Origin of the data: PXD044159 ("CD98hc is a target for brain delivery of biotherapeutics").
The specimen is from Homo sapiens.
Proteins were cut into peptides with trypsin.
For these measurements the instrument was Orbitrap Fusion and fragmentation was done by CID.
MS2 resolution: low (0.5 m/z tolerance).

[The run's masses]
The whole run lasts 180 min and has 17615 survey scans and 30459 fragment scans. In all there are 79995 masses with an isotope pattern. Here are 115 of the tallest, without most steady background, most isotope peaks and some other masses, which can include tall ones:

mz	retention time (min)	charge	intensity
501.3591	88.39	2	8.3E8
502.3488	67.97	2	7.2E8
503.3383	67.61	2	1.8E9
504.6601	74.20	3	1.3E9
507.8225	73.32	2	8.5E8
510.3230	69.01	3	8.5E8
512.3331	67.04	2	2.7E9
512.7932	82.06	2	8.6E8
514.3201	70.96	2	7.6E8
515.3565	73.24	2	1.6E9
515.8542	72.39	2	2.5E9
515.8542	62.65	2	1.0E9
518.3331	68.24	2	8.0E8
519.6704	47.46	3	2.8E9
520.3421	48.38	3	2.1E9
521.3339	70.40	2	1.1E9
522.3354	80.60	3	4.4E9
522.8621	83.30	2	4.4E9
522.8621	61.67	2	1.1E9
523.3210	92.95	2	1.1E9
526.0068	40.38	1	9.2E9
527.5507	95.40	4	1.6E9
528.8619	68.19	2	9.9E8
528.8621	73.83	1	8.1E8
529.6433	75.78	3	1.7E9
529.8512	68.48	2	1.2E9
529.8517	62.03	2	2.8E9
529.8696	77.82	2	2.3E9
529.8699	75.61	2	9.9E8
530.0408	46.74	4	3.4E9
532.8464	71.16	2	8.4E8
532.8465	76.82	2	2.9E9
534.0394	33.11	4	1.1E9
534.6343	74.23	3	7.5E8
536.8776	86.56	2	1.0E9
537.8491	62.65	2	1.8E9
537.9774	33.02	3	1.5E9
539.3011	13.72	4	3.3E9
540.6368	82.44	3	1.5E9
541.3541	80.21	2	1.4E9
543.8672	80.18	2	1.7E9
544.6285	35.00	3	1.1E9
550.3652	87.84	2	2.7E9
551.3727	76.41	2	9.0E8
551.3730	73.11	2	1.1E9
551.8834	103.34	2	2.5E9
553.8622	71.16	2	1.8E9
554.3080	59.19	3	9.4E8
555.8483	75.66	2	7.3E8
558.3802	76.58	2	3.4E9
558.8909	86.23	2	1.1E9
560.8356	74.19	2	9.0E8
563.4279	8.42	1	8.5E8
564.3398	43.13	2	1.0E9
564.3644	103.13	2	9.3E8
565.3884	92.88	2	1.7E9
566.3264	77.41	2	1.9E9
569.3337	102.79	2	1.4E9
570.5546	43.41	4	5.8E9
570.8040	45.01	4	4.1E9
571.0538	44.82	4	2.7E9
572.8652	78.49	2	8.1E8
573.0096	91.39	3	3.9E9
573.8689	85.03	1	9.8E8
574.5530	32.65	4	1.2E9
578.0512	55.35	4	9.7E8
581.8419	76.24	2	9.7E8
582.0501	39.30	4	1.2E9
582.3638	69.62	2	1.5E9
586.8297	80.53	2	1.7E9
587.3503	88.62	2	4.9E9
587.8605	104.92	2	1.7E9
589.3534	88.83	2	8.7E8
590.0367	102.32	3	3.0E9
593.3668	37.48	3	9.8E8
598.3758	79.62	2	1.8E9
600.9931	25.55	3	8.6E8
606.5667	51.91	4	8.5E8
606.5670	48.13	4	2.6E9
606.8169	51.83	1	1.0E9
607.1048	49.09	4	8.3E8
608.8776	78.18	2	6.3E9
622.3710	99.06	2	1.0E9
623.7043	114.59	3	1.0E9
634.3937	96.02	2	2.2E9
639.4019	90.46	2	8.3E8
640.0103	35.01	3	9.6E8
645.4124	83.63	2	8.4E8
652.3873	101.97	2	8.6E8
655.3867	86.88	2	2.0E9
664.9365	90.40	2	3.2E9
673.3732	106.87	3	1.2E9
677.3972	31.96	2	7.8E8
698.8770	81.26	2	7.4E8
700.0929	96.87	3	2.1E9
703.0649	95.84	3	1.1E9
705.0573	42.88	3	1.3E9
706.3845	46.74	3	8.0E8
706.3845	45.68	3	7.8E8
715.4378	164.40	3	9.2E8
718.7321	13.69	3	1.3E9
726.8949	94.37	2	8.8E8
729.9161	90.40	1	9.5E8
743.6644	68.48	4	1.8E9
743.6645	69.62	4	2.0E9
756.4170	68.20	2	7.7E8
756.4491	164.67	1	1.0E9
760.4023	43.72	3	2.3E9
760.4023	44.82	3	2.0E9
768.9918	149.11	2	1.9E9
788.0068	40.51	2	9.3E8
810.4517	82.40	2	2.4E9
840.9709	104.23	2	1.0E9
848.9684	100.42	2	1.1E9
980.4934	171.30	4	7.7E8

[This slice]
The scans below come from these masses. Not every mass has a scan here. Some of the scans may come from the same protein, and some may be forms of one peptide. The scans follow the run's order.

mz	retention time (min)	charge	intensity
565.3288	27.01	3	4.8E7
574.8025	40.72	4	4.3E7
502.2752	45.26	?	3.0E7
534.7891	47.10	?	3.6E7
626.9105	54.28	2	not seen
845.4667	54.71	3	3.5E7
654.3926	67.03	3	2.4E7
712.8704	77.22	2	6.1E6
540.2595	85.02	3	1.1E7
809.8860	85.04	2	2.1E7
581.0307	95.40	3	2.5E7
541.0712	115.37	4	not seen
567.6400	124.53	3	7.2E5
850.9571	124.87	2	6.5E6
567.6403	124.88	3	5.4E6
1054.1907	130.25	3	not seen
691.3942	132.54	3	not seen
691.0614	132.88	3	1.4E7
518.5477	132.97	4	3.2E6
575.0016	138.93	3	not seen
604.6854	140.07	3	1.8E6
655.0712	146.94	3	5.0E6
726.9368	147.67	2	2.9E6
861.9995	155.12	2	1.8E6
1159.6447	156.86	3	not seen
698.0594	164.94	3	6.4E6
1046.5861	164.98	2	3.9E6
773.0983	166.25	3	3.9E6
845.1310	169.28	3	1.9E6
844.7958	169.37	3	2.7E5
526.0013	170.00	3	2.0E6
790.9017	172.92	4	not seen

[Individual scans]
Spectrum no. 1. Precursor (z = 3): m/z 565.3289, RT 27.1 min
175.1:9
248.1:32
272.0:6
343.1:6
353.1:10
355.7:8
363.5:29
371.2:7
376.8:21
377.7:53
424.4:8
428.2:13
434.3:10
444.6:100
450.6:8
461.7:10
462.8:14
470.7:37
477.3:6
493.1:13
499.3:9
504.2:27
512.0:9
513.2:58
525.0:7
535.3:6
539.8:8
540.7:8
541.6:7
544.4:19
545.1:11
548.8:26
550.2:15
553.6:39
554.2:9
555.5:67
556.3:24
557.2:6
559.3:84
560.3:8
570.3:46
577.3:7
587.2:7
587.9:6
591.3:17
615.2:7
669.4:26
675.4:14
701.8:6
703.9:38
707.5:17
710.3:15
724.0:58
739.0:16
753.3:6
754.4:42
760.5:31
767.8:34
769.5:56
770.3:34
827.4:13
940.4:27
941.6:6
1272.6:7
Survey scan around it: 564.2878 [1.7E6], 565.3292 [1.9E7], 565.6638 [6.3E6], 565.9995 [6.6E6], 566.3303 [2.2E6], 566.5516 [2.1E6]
Peptide: no reliable match

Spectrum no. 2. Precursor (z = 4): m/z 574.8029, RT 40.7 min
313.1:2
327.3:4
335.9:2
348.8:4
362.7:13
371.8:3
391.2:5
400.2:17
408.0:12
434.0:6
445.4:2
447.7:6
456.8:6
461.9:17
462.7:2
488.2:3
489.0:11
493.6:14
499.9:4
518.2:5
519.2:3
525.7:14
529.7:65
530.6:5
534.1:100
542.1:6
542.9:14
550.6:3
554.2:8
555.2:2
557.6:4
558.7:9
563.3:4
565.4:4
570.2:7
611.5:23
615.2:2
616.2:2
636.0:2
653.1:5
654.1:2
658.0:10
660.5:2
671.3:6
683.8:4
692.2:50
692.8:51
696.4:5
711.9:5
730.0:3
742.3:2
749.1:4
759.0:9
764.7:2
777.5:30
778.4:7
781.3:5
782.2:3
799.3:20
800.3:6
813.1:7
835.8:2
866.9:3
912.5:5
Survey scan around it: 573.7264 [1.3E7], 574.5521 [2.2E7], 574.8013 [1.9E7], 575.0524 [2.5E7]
Peptide: no peptide assigned

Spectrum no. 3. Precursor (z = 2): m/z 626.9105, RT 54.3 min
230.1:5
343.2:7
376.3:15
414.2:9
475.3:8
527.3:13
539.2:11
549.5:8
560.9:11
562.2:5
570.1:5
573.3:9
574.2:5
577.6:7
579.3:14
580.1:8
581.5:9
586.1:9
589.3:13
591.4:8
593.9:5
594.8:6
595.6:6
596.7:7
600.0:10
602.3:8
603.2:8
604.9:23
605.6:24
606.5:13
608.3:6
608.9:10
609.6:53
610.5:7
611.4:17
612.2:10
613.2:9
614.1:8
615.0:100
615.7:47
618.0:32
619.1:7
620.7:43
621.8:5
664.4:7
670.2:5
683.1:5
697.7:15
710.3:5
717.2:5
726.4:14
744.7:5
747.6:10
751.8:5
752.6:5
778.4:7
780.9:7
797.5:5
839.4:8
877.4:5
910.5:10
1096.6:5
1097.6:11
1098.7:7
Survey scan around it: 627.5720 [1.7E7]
Peptide: [TMT6plex]-LALHNVK[TMT6plex]
ID confidence: fairly confident, 90%
Not ruled out: -
Source protein: DmX-like protein 2 (DMXL2, Q8TDJ6)
Peaks accounted for: b1 343.2; y1 376.3; b2 414.2; y2 475.3; b3 527.3; y3 589.3; p-H2O²⁺ 618.0; b4 664.4; y4 726.4; b5 778.4; y5 839.4; b6 877.4; y6 910.5

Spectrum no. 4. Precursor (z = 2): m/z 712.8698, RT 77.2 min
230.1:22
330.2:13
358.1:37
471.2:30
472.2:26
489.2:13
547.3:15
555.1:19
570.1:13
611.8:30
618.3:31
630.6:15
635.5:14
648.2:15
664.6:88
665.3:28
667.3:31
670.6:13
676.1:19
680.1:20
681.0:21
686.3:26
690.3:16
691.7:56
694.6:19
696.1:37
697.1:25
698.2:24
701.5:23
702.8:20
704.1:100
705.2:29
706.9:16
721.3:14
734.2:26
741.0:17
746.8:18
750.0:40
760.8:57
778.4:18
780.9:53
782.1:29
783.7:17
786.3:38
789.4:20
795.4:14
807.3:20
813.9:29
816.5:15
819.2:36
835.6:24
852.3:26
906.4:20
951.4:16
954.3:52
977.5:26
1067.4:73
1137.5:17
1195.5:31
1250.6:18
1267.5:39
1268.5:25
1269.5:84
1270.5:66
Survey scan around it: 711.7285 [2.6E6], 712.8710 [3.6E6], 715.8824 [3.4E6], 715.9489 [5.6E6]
Peptide: [TMT6plex]-QIFC[Carbamidomethyl]QAC[Carbamidomethyl]LR
ID confidence: confident, 99%
Not ruled out: -
Source protein: E3 ubiquitin-protein ligase UBR1 (UBR1, Q8IWV7)
Peaks accounted for: a1 330.2; b1 358.1; b2 471.2; b3 618.3; p-H2O²⁺ 704.1; b4 778.4; y6 807.3; b5 906.4; y7 954.3; b6 977.5; y8 1067.4; b7 1137.5; b8 1250.6

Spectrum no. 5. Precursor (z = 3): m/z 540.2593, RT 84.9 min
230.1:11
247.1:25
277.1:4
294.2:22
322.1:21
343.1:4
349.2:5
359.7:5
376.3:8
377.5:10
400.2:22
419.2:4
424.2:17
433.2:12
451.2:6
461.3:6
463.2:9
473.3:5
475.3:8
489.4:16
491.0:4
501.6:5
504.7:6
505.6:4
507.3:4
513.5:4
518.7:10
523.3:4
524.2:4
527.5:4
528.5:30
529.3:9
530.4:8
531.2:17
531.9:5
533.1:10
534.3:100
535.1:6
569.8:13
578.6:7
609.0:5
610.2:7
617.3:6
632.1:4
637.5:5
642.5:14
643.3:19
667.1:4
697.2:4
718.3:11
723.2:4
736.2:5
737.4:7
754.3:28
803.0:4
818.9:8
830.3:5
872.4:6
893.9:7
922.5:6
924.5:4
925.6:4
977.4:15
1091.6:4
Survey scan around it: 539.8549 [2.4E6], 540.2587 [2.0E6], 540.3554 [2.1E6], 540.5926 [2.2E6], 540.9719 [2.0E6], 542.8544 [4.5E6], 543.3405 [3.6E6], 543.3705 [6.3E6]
Peptide: [TMT6plex]-C[Carbamidomethyl]INTFGSFQC[Carbamidomethyl]R
ID confidence: confident, 99%
Not ruled out: -
Source protein: Fibrillin-1 (FBN1, P35555)
Peaks accounted for: y5²⁺ 349.2; y6²⁺ 377.5; b5-H2O²⁺ 424.2; b5²⁺ 433.2; y7²⁺ 451.2; y3 463.2; a2 475.3; p-H2O³⁺ 534.3; b8-H2O²⁺ 569.8; y4 610.2; b3 617.3; y5 697.2; b4 718.3; y6 754.3; b6 922.5

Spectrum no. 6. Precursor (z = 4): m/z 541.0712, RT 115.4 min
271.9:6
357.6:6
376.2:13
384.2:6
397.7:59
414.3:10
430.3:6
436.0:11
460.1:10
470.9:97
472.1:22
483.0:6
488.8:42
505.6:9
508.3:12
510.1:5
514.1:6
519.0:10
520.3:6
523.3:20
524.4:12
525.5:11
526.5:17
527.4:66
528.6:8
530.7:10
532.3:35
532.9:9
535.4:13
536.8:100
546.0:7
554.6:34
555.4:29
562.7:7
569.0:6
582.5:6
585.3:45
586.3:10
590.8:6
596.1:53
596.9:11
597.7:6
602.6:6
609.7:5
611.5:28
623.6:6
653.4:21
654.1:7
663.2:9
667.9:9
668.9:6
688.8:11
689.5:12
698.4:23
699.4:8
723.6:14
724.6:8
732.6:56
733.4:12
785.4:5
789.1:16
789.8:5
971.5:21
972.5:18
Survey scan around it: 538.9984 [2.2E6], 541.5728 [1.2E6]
Peptide: [TMT6plex]-EILLSADHIIIATGGRPR
ID confidence: confident, 99%
Not ruled out: -
Source protein: Thioredoxin reductase 2, mitochondrial (TXNRD2, Q9NNW7)
Peaks accounted for: y7²⁺ 357.6; y11³⁺ 397.7; y8²⁺ 414.3; y12³⁺ 436.0; y9²⁺ 470.9; b2 472.1; y14³⁺ 488.8; y15³⁺ 526.5; y10²⁺ 527.4; p-H2O⁴⁺ 536.8; b8²⁺ 554.6; b3 585.3; b3 M+1 586.3; y11²⁺ 596.1; b9²⁺ 611.5; y12²⁺ 653.4; b17³⁺ 663.2; b10²⁺ 667.9; y13²⁺ 688.8; b4 698.4; b4 M+1 699.4; y14²⁺ 732.6; b5 785.4; y15²⁺ 789.1; b7 971.5

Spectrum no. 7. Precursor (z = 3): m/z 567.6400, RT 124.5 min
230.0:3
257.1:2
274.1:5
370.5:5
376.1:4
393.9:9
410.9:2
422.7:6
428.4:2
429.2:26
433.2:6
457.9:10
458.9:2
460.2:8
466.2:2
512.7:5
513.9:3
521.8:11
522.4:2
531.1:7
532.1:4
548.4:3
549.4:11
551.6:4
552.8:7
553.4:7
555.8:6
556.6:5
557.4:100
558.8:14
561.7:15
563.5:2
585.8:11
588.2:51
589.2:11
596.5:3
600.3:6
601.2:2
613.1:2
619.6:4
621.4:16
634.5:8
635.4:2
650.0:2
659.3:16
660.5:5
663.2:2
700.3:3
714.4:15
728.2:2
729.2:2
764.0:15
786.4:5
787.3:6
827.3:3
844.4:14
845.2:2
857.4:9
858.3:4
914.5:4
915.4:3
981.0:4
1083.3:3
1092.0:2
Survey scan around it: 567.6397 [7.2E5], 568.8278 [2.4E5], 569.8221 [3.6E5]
Peptide: [TMT6plex]-LEQWAGQAGAWVR
ID confidence: confident, 99%
Not ruled out: -
Source protein: Epidermal growth factor-like protein 8 (EGFL8, Q99944)
Peaks accounted for: y2-NH3 257.1; y2 274.1; b4²⁺ or y7²⁺ 393.9; y8²⁺ 422.7; b5²⁺ 429.2; b6²⁺ 457.9; y3 460.2; b7-H2O²⁺ 512.7; b7²⁺ 521.8; b8²⁺ 557.4; p-H2O³⁺ 561.7; b9²⁺ 585.8; y5 588.2; y5 M+1 589.2; b3 600.3; b3 M+1 601.2; b10²⁺ 621.4; y6 659.3; y6 M+1 660.5; b11²⁺ 714.4; b12²⁺ 764.0; b4 786.4; y7 787.3; y8-NH3 827.3; y8 844.4; y8 M+1 845.2; b5 857.4; b5 M+1 858.3; b6 914.5

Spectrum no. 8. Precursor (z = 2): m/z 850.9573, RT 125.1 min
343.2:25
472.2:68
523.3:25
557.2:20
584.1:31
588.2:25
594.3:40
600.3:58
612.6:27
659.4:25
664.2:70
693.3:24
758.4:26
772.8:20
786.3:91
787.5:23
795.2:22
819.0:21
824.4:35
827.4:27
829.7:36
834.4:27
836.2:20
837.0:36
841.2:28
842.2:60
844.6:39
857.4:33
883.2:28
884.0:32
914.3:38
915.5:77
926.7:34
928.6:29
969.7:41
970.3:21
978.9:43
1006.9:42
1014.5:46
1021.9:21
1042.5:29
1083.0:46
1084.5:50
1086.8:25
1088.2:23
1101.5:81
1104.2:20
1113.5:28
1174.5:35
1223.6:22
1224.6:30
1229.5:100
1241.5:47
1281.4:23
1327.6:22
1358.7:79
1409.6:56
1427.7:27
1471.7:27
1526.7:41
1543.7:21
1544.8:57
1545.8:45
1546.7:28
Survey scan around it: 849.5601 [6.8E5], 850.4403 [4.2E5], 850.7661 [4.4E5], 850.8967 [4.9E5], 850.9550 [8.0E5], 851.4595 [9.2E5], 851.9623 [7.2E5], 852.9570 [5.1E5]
The same neutral mass as scan 7, at another charge. Recurring here: scan 7's b3, b4, b5, b6, y5, y6 and y8.
Peptide: [TMT6plex]-LEQWAGQAGAWVR
ID confidence: confident, 99%
Not ruled out: -
Source protein: Epidermal growth factor-like protein 8 (EGFL8, Q99944)
Peaks accounted for: b1 343.2; b2 472.2; y5 588.2; b3 600.3; y6 659.4; a4 758.4; b4 786.3; y8-NH3 827.4; p-H2O²⁺ 842.2; y8 844.6; b5 857.4; b6 914.3; y9 915.5; b7 1042.5; y10 1101.5; b8 1113.5; b10-H2O 1223.6; b10-NH3 1224.6; y11 1229.5; b10 1241.5; y12 1358.7; b11-H2O 1409.6; b11 1427.7; b12 1526.7

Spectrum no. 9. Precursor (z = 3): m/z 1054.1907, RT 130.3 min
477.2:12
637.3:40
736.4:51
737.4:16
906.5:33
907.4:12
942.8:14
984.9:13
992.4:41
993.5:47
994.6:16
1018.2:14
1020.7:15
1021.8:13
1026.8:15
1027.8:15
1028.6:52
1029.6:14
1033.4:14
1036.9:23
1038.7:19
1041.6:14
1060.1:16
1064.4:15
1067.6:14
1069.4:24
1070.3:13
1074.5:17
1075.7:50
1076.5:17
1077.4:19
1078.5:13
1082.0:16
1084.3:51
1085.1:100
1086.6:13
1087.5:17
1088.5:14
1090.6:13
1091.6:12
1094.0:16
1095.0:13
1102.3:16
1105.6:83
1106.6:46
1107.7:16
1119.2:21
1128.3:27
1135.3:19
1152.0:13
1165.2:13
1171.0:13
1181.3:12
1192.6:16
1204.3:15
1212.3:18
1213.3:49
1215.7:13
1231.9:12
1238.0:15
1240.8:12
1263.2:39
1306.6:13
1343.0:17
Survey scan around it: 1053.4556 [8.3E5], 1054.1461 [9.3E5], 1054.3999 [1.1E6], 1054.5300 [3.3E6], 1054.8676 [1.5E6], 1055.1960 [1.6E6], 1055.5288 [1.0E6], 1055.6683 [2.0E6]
Peptide: [TMT6plex]-TGPC[Carbamidomethyl]FTVISNQM[Oxidation]C[Carbamidomethyl]QGQLSGIVC[Carbamidomethyl]TK[TMT6plex]
ID confidence: fairly confident, 90%
Not ruled out: -
Source protein: Fibrillin-1 (FBN1, P35555)
Peaks accounted for: y2 477.2; y3 637.3; y4 736.4; y4 M+1 737.4; y6 906.5; y6 M+1 907.4; y15²⁺ 984.9; b7 992.4; y7 993.5; y7 M+1 994.6; y16²⁺ 1028.6; b17-H2O²⁺ 1075.7; b17²⁺ 1084.3; y17²⁺ 1085.1; b8 1105.6; y8 1106.6; y8 M+1 1107.7; b18-H2O²⁺ 1119.2; b18²⁺ 1128.3; b9 1192.6; b20²⁺ 1213.3; b10 1306.6

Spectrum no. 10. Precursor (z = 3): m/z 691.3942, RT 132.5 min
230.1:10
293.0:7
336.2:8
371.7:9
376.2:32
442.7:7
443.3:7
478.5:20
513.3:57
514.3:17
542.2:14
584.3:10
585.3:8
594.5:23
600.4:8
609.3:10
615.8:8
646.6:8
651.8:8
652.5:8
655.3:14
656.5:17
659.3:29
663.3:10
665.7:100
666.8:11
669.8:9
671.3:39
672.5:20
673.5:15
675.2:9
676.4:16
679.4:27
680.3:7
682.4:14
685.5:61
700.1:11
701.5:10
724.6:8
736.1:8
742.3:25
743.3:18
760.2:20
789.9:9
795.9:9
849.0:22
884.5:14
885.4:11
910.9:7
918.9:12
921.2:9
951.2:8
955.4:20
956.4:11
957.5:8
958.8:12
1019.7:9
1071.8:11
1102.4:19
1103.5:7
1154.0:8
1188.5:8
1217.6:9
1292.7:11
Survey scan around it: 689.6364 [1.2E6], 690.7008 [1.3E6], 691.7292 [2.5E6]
Peptide: [TMT6plex]-AQIIN[Deamidated]DAFNLASAHK[TMT6plex]
ID confidence: tentative, 45%
Not ruled out: [TMT6plex]-AQIINDAFN[Deamidated]LASAHK[TMT6plex] - doubtful, 30%; [TMT6plex]-AQ[Deamidated]IINDAFNLASAHK[TMT6plex] - doubtful, 10%; [TMT6plex]-AQIINDAFNLASAHK[TMT6plex] selected as M+1 - doubtful, 5%
Source protein: Aminopeptidase N (ANPEP, P15144)
Peaks accounted for (first sequence): y4²⁺ 336.2; y5²⁺ 371.7; y1 376.2; b6²⁺ 443.3; y2 513.3; b3 542.2; y3 584.3; y9²⁺ 594.5; b9-H2O²⁺ 600.4; b9²⁺ 609.3; y10²⁺ 651.8; b4 655.3; b10²⁺ 665.7; y4 671.3; y4 M+1 672.5; p-H2O³⁺ 685.5; b11²⁺ 701.5; y5 742.3; b14²⁺ 849.0; b9 1217.6

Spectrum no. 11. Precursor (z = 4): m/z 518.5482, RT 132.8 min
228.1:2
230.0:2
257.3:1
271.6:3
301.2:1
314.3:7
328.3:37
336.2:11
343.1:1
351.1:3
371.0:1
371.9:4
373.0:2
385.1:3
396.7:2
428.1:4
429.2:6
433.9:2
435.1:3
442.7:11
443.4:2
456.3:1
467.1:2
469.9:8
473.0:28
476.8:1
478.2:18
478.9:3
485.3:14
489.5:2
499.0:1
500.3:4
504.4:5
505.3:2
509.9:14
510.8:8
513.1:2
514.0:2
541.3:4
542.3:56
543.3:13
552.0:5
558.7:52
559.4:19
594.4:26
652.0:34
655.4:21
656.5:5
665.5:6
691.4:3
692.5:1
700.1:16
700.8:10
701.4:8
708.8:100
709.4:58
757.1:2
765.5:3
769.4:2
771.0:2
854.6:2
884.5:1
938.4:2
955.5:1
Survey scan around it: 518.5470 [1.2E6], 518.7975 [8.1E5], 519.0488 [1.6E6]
Peptide: [TMT6plex]-AQIINDAFNLASAHK[TMT6plex]
ID confidence: confident, 99%
Not ruled out: -
Source protein: Aminopeptidase N (ANPEP, P15144)
Peaks accounted for: b4²⁺ 328.3; y4²⁺ 336.2; y5²⁺ 371.9; b2 429.2; b6²⁺ 442.7; y11³⁺ 473.0; b7²⁺ 478.2; y7²⁺ 485.3; b3 542.3; b3 M+1 543.3; b8²⁺ 552.0; y8²⁺ 558.7; y9²⁺ 594.4; y10²⁺ 652.0; b4 655.4; b10²⁺ 665.5; b11²⁺ 700.8; y11²⁺ 708.8; y12²⁺ 765.5

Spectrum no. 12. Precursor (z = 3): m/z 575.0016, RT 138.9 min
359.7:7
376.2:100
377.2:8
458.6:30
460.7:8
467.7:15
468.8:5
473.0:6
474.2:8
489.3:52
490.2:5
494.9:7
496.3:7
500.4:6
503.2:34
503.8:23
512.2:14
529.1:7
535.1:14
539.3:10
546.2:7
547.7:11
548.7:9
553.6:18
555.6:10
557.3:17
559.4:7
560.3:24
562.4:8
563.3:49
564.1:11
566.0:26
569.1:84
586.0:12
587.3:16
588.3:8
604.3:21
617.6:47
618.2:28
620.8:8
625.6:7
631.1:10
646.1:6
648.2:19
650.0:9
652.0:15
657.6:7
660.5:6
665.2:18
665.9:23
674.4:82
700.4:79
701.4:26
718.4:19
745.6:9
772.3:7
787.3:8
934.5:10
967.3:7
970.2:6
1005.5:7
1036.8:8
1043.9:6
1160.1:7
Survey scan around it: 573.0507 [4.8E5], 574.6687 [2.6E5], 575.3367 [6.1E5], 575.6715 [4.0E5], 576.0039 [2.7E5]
Peptide: [TMT6plex]-LMLISM[Oxidation]ANDLK[TMT6plex]
ID confidence: confident, 99%
Not ruled out: -
Source protein: Dehydrogenase/reductase SDR family member 7 (DHRS7, Q9Y394)
Peaks accounted for: y4²⁺ 359.7; y1 376.2; y1 M+1 377.2; b6-H2O²⁺ 458.6; b6²⁺ 467.7; b2 474.2; y2 489.3; y2 M+1 490.2; b7²⁺ 503.2; y7²⁺ 512.2; a3 559.4; b3 587.3; b3 M+1 588.3; y3 604.3; b9²⁺ 617.6; y9²⁺ 625.6; b10²⁺ 674.4; b4 700.4; y4 718.4; y5-NH3 772.3; b5 787.3; b6 934.5; b7 1005.5

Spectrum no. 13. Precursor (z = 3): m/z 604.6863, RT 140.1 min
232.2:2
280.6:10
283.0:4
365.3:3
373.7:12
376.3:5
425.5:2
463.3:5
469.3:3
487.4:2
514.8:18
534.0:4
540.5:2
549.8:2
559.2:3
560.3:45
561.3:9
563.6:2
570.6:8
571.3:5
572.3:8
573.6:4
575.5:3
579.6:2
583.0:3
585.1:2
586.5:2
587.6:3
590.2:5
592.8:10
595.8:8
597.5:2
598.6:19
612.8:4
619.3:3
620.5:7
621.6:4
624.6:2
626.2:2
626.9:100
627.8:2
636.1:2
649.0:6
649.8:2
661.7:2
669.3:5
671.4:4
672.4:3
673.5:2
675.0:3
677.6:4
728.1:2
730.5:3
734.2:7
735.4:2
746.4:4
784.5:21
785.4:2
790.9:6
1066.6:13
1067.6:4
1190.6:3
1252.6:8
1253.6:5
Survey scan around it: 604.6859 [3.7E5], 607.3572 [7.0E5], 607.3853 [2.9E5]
Peptide: [TMT6plex]-INVLDPGQWPSK[TMT6plex]
ID confidence: confident, 99%
Not ruled out: -
Source protein: NFX1-type zinc finger-containing protein 1 (ZNFX1, Q9P2E3)
Peaks accounted for: y3²⁺ 280.6; y4²⁺ 373.7; y1 376.3; y2 463.3; y7²⁺ 514.8; y3 560.3; y3 M+1 561.3; y8²⁺ 572.3; p-H2O³⁺ 598.6; b9²⁺ 626.9; y4 746.4; b5 784.5; b5 M+1 785.4; b8 1066.6; b8 M+1 1067.6; b9 1252.6; b9 M+1 1253.6

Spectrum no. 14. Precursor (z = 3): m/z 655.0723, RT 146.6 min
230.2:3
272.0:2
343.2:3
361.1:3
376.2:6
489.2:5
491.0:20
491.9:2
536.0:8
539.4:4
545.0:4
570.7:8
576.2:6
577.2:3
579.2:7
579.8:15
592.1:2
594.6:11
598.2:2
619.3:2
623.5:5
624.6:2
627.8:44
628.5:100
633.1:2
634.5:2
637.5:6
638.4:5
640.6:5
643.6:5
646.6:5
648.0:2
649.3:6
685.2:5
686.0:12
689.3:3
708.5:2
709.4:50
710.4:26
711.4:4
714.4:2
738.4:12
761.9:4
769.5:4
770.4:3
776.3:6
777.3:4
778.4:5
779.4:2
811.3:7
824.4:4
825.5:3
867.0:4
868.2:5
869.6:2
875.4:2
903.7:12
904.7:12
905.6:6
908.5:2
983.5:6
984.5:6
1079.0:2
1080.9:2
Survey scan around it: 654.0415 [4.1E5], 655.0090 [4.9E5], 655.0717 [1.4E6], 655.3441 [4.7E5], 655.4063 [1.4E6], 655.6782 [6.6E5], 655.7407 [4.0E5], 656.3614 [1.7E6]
Peptide: [TMT6plex]-LVTLLVDRDGLYK[TMT6plex]
ID confidence: confident, 99%
Not ruled out: -
Source protein: UPF0450 protein C17orf58 (C17orf58, Q2M2W7)
Peaks accounted for: b1 343.2; y1 376.2; y6²⁺ 491.0; b9²⁺ 627.8; y4 709.4; y4 M+1 710.4; b5 769.5; y5 824.4; b7 983.5

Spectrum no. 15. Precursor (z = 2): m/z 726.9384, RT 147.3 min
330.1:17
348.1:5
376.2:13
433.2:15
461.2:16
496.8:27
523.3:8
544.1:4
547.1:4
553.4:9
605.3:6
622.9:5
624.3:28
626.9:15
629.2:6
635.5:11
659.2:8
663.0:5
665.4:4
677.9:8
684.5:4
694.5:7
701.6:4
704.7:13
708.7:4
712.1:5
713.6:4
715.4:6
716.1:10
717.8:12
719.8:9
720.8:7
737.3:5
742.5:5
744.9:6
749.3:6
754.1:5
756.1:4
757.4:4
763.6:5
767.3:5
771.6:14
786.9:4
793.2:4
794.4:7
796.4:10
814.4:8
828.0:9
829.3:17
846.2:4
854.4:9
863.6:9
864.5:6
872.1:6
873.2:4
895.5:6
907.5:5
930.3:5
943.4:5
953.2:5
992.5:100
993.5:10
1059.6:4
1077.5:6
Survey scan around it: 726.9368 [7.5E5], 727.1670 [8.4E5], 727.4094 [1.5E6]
Peptide: VTFLPTGITFK[TMT6plex]
ID confidence: confident, 99%
Not ruled out: -
Source protein: Junctional adhesion molecule A (F11R, Q9Y624)
Peaks accounted for: b3-H2O 330.1; b3 348.1; y1 376.2; a4 433.2; b4 461.2; y7²⁺ 496.8; y2 523.3; y8²⁺ 553.4; y3 624.3; y9²⁺ 626.9; p-H2O²⁺ 717.8; y4 737.3; y5 794.4; b8 829.3; y6 895.5; y7 992.5; y7 M+1 993.5; b10-H2O 1059.6; b10 1077.5

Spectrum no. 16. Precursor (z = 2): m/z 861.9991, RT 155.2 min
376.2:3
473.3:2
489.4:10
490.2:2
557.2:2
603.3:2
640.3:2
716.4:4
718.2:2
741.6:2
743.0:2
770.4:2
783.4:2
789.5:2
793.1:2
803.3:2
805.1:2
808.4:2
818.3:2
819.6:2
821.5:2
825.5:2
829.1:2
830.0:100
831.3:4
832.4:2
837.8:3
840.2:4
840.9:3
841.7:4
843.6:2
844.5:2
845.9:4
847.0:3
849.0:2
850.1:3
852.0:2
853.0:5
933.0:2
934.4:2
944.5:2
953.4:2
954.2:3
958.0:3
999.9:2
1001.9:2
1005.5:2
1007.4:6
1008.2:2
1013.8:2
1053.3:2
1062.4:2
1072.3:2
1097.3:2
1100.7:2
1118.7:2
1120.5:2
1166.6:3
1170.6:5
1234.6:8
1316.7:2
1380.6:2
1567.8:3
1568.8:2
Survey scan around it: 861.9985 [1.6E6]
Same neutral mass as scan 12, at another charge, but 16 min later. A modification may sit on another residue here, which would move the fragments between the two sites. Shared peaks include scan 12's b6, b7, y1, y2 and y4.
Peptide: [TMT6plex]-LM[Oxidation]LISMANDLK[TMT6plex]
ID confidence: confident, 99%
Not ruled out: -
Source protein: Dehydrogenase/reductase SDR family member 7 (DHRS7, Q9Y394)
Peaks accounted for: y1 376.2; y2 489.4; b4 716.4; y4 718.2; y5 789.5; p-H2O²⁺ 853.0; b6 934.4; b7 1005.5; y7 1007.4; y8 1120.5; b9 1234.6; y10 1380.6

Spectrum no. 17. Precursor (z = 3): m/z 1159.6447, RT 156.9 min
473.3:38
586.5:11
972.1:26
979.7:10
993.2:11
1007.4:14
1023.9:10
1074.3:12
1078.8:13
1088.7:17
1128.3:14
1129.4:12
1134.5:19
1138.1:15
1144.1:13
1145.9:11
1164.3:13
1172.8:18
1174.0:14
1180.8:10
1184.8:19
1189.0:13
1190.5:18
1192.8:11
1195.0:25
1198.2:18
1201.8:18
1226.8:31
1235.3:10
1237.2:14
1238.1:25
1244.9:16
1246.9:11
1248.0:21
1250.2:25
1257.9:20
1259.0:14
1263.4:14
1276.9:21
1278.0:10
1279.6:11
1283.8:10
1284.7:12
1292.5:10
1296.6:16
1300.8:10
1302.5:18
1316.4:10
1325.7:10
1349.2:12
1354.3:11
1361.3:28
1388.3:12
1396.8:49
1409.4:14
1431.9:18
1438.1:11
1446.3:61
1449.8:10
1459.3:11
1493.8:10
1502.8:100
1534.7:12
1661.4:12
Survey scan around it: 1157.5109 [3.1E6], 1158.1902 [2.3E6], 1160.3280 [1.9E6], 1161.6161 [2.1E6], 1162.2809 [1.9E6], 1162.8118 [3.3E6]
Peptide: [TMT6plex]-IQFHNVK[TMT6plex]PEYLDAYNSLTEAVLPK[TMT6plex]
ID confidence: fairly confident, 90%
Not ruled out: -
Source protein: Protein NipSnap homolog 1 (NIPSNAP1, Q9BPW8)
Peaks accounted for: y2 473.3; y3 586.5; b12²⁺ 972.1; b16-H2O²⁺ 1180.8; b17-H2O²⁺ 1237.2; y10-NH3 1283.8; b18²⁺ or y19-NH3²⁺ 1296.6; y10 1300.8; b7 1325.7; b19²⁺ 1361.3; b20²⁺ 1396.8; b21²⁺ 1446.3; b22²⁺ 1502.8; y12 or b9-NH3 1534.7

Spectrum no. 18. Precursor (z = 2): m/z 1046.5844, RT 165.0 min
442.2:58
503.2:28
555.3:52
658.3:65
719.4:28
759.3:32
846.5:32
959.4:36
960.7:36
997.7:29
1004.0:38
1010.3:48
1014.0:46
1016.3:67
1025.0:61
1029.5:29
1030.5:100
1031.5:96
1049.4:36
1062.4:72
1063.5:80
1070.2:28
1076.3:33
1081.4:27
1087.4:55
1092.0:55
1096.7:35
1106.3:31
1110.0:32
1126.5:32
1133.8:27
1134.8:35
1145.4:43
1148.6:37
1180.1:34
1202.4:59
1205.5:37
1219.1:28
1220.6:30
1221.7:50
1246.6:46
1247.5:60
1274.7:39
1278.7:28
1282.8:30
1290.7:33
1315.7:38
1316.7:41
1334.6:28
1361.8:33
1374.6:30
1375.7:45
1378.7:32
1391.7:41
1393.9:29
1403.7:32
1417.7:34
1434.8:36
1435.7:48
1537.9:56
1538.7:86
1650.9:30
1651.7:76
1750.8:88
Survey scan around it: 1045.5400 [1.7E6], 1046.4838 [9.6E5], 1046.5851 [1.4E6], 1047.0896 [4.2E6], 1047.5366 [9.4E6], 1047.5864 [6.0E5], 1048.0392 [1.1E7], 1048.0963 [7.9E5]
Peptide: [TMT6plex]-IVLYQTDASLTPWTVR
ID confidence: confident, 99%
Not ruled out: -
Source protein: Patatin-like phospholipase domain-containing protein 6 (PNPLA6, Q8IY17)
Peaks accounted for: b2 442.2; b3 555.3; y5 658.3; y6 759.3; b5 846.5; y8 959.4; y9 1030.5; b7 1062.4; y10 1145.4; b9 1220.6; y11 1246.6; y12 1374.6; b11 1434.8; y14 1650.9

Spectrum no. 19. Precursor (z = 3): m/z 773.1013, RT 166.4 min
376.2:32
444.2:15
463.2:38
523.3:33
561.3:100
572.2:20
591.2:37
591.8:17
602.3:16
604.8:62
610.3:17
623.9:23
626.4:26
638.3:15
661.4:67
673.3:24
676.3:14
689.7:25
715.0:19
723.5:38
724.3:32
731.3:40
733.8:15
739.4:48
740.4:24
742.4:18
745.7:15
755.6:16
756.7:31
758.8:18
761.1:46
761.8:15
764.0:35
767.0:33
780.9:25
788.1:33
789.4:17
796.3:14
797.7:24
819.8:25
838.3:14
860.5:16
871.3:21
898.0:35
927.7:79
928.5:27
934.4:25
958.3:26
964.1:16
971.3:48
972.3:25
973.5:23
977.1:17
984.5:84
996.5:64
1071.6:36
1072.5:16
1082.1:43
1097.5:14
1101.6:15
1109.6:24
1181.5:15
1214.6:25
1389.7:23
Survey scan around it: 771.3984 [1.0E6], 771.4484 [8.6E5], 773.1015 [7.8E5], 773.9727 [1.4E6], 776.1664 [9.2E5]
Peptide: [TMT6plex]-EVIC[Carbamidomethyl]QVLHLGTVTDFK[TMT6plex]
ID confidence: confident, 99%
Not ruled out: -
Source protein: OX-2 membrane glycoprotein (CD200, P41217)
Peaks accounted for: y1 376.2; y2 523.3; b8²⁺ 604.8; y9²⁺ 623.9; y3 638.3; b9²⁺ 661.4; b10²⁺ 689.7; b4 731.3; y4 739.4; p-H2O³⁺ 767.0; b12-H2O²⁺ 780.9; y5 838.3; b14²⁺ 898.0; b15²⁺ 971.3; y7 996.5; b7 1071.6; b7 M+1 1072.5; y8 1109.6

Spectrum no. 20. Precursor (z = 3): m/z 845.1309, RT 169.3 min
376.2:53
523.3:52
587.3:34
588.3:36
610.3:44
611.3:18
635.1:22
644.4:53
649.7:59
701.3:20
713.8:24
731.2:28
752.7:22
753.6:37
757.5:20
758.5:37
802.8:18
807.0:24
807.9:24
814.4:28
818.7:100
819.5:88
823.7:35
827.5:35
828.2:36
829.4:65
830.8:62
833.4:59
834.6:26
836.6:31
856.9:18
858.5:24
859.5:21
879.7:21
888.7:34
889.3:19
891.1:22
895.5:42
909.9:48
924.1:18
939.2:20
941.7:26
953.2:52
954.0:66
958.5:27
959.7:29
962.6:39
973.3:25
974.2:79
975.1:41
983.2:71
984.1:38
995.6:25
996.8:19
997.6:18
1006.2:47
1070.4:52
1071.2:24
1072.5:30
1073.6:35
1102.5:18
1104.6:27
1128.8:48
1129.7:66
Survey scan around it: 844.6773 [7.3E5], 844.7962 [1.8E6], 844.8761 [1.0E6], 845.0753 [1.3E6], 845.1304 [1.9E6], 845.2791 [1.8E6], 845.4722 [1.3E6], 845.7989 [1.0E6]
Peptide: [TMT6plex]-TSAVLGSINPVYN[Deamidated]ETFSFK[TMT6plex]
ID confidence: tentative, 50%
Not ruled out: [TMT6plex]-TSAVLGSINPVYNETFSFK[TMT6plex] selected as M+1 - doubtful, 30%
Source protein: Synaptotagmin-15B (SYT15B, X6R8R1) (or a close relative), if the peptide is right
Peaks accounted for (first sequence): y1 376.2; y2 523.3; b4 588.3; y3 610.3; y3 M+1 611.3; b11²⁺ 635.1; b5 701.3; y10²⁺ 731.2; y4 757.5; b6 758.5; y5 858.5; y13²⁺ 888.7; b15²⁺ 889.3; b8 958.5; b16²⁺ 962.6; y15²⁺ 973.3; b17²⁺ 1006.2; b9 1072.5; y7 1102.5

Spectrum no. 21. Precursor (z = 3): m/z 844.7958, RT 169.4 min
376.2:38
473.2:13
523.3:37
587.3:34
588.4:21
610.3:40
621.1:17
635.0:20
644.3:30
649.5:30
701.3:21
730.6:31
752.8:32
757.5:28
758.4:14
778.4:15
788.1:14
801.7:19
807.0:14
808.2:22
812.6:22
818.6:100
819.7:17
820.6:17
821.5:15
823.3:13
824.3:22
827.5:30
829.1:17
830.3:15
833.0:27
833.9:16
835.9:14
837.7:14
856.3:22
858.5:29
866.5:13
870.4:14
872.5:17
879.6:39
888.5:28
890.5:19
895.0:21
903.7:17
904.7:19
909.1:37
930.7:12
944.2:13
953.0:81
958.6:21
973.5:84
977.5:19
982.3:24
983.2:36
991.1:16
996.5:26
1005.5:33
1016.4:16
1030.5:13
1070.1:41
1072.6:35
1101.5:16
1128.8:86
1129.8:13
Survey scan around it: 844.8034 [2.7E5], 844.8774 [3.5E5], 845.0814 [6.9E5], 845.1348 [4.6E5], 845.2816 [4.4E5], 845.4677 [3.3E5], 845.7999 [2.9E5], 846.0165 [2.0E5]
Peptide: [TMT6plex]-TSAVLGSINPVYNETFSFK[TMT6plex]
ID confidence: confident, 99%
Not ruled out: -
Source protein: Synaptotagmin-15B (SYT15B, X6R8R1) (or a close relative)
Peaks accounted for: y1 376.2; y2 523.3; y3 610.3; b11²⁺ 635.0; y4 757.5; y11²⁺ 788.1; b7-H2O 827.5; y5 858.5; b16-H2O²⁺ 953.0; b8 958.6; b17-H2O²⁺ 996.5; b17²⁺ 1005.5; b18-H2O²⁺ 1070.1; b9 1072.6; y7 1101.5

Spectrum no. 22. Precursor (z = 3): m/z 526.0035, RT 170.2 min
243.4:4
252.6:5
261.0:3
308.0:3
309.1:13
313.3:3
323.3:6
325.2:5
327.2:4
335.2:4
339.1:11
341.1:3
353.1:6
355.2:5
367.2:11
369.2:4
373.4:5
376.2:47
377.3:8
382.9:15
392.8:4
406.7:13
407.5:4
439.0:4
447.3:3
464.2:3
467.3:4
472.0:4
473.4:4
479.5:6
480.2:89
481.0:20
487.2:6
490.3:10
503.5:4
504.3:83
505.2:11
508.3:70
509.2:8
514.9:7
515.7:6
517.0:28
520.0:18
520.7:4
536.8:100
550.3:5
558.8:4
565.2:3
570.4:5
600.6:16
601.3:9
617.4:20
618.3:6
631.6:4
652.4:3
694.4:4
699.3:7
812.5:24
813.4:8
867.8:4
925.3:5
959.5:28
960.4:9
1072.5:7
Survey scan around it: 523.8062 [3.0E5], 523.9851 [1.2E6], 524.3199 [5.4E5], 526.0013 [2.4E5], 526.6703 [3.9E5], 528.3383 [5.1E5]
Peptide: [TMT6plex]-QLVEIFLQK[TMT6plex]
ID confidence: confident, 98%
Not ruled out: -
Source protein: Zinc transporter ZIP12 (SLC39A12, Q504Y0)
Peaks accounted for: y2²⁺ 252.6; y3²⁺ 309.1; y1 376.2; y1 M+1 377.3; y4²⁺ 382.9; b5²⁺ 406.7; b6²⁺ 480.2; y2-NH3 487.2; y2 504.3; y2 M+1 505.2; p-H2O³⁺ 520.0; b7²⁺ 536.8; b3 570.4; y3 617.4; y3 M+1 618.3; b4 699.3; b5 812.5; b5 M+1 813.4; b6 959.5; b6 M+1 960.4; b7 1072.5

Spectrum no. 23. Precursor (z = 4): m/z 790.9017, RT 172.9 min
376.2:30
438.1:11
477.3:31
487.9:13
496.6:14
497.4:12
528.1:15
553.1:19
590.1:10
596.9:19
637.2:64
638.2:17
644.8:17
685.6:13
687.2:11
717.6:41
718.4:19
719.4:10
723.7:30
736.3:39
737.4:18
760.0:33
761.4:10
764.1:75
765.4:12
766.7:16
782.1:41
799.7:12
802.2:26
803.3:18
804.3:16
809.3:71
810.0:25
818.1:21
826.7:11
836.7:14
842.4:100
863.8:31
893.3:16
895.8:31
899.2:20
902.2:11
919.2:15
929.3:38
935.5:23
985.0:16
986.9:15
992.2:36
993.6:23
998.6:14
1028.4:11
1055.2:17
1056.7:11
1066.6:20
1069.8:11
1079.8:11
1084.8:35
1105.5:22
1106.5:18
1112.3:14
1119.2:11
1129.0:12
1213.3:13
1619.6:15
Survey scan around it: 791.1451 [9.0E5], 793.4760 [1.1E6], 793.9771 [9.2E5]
Same neutral mass as scan 9, in a different charge state, but 43 min later. The peaks in common include scan 9's b8, b20²⁺, y2, y3, y4, y7, y8 and y15²⁺.
Peptide: [TMT6plex]-TGPC[Carbamidomethyl]FTVISNQM[Oxidation]C[Carbamidomethyl]QGQLSGIVC[Carbamidomethyl]TK[TMT6plex]
ID confidence: fairly confident, 90%
Not ruled out: -
Source protein: Fibrillin-1 (FBN1, P35555)
Peaks accounted for: y1 376.2; y2 477.3; b9²⁺ 596.9; y3 637.2; y3 M+1 638.2; y4-H2O 718.4; y4 736.3; y4 M+1 737.4; y13²⁺ 863.8; b6 893.3; b14²⁺ 935.5; y15²⁺ 985.0; y7 993.6; y16²⁺ or b16²⁺ 1028.4; b17²⁺ or y17²⁺ 1084.8; b8 1105.5; y8 1106.5; b18-H2O²⁺ 1119.2; b20²⁺ 1213.3

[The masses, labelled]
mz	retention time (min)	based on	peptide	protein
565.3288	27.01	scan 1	unlabelled	-
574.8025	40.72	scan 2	unlabelled	-
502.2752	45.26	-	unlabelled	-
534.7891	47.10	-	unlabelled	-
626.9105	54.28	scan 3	[TMT6plex]-LALHNVK[TMT6plex]	DMXL2
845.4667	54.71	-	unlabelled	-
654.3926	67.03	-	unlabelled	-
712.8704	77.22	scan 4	[TMT6plex]-QIFC[Carbamidomethyl]QAC[Carbamidomethyl]LR	UBR1
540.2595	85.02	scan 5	[TMT6plex]-C[Carbamidomethyl]INTFGSFQC[Carbamidomethyl]R	FBN1
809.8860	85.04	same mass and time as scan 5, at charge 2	[TMT6plex]-C[Carbamidomethyl]INTFGSFQC[Carbamidomethyl]R	FBN1
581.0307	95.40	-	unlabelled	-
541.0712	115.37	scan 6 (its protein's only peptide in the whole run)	[TMT6plex]-EILLSADHIIIATGGRPR	TXNRD2 (rests on one peptide)
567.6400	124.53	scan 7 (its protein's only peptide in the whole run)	[TMT6plex]-LEQWAGQAGAWVR	EGFL8 (rests on one peptide)
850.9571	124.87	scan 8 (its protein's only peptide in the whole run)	[TMT6plex]-LEQWAGQAGAWVR	EGFL8 (rests on one peptide)
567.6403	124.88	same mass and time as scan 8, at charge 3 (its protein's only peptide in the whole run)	[TMT6plex]-LEQWAGQAGAWVR	EGFL8 (rests on one peptide)
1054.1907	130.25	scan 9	[TMT6plex]-TGPC[Carbamidomethyl]FTVISNQM[Oxidation]C[Carbamidomethyl]QGQLSGIVC[Carbamidomethyl]TK[TMT6plex]	FBN1
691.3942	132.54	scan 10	[TMT6plex]-AQIIN[Deamidated]DAFNLASAHK[TMT6plex] (modification uncertain)	ANPEP
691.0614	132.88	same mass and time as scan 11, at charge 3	[TMT6plex]-AQIINDAFNLASAHK[TMT6plex]	ANPEP
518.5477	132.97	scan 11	[TMT6plex]-AQIINDAFNLASAHK[TMT6plex]	ANPEP
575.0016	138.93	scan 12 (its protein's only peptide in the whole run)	[TMT6plex]-LMLISM[Oxidation]ANDLK[TMT6plex]	DHRS7 (rests on one peptide)
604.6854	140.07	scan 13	[TMT6plex]-INVLDPGQWPSK[TMT6plex]	ZNFX1
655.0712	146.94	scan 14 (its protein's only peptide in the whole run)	[TMT6plex]-LVTLLVDRDGLYK[TMT6plex]	C17orf58 (rests on one peptide)
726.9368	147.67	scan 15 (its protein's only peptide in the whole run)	VTFLPTGITFK[TMT6plex]	F11R (rests on one peptide)
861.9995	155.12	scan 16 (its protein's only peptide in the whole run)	[TMT6plex]-LM[Oxidation]LISMANDLK[TMT6plex]	DHRS7 (rests on one peptide)
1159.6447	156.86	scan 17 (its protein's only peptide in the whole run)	[TMT6plex]-IQFHNVK[TMT6plex]PEYLDAYNSLTEAVLPK[TMT6plex]	NIPSNAP1 (rests on one peptide)
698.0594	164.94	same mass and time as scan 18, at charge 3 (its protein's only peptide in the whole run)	[TMT6plex]-IVLYQTDASLTPWTVR	PNPLA6 (rests on one peptide)
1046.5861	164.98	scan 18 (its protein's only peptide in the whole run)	[TMT6plex]-IVLYQTDASLTPWTVR	PNPLA6 (rests on one peptide)
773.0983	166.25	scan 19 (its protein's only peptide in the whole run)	[TMT6plex]-EVIC[Carbamidomethyl]QVLHLGTVTDFK[TMT6plex]	CD200 (rests on one peptide)
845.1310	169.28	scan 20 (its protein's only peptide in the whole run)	[TMT6plex]-TSAVLGSINPVYN[Deamidated]ETFSFK[TMT6plex] (uncertain)	SYT15B (or a close relative), if the peptide is right (rests on one peptide)
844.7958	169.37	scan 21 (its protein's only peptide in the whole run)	[TMT6plex]-TSAVLGSINPVYNETFSFK[TMT6plex]	SYT15B (or a close relative) (rests on one peptide)
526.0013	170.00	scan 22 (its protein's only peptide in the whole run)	[TMT6plex]-QLVEIFLQK[TMT6plex]	SLC39A12 (rests on one peptide)
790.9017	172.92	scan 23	[TMT6plex]-TGPC[Carbamidomethyl]FTVISNQM[Oxidation]C[Carbamidomethyl]QGQLSGIVC[Carbamidomethyl]TK[TMT6plex]	FBN1

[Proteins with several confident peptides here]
- Scans 5, 9 and 23: 2 peptides of Fibrillin-1 (FBN1, P35555). These scans cover residues 183-206 and 1622-1632 of its 2871 residues.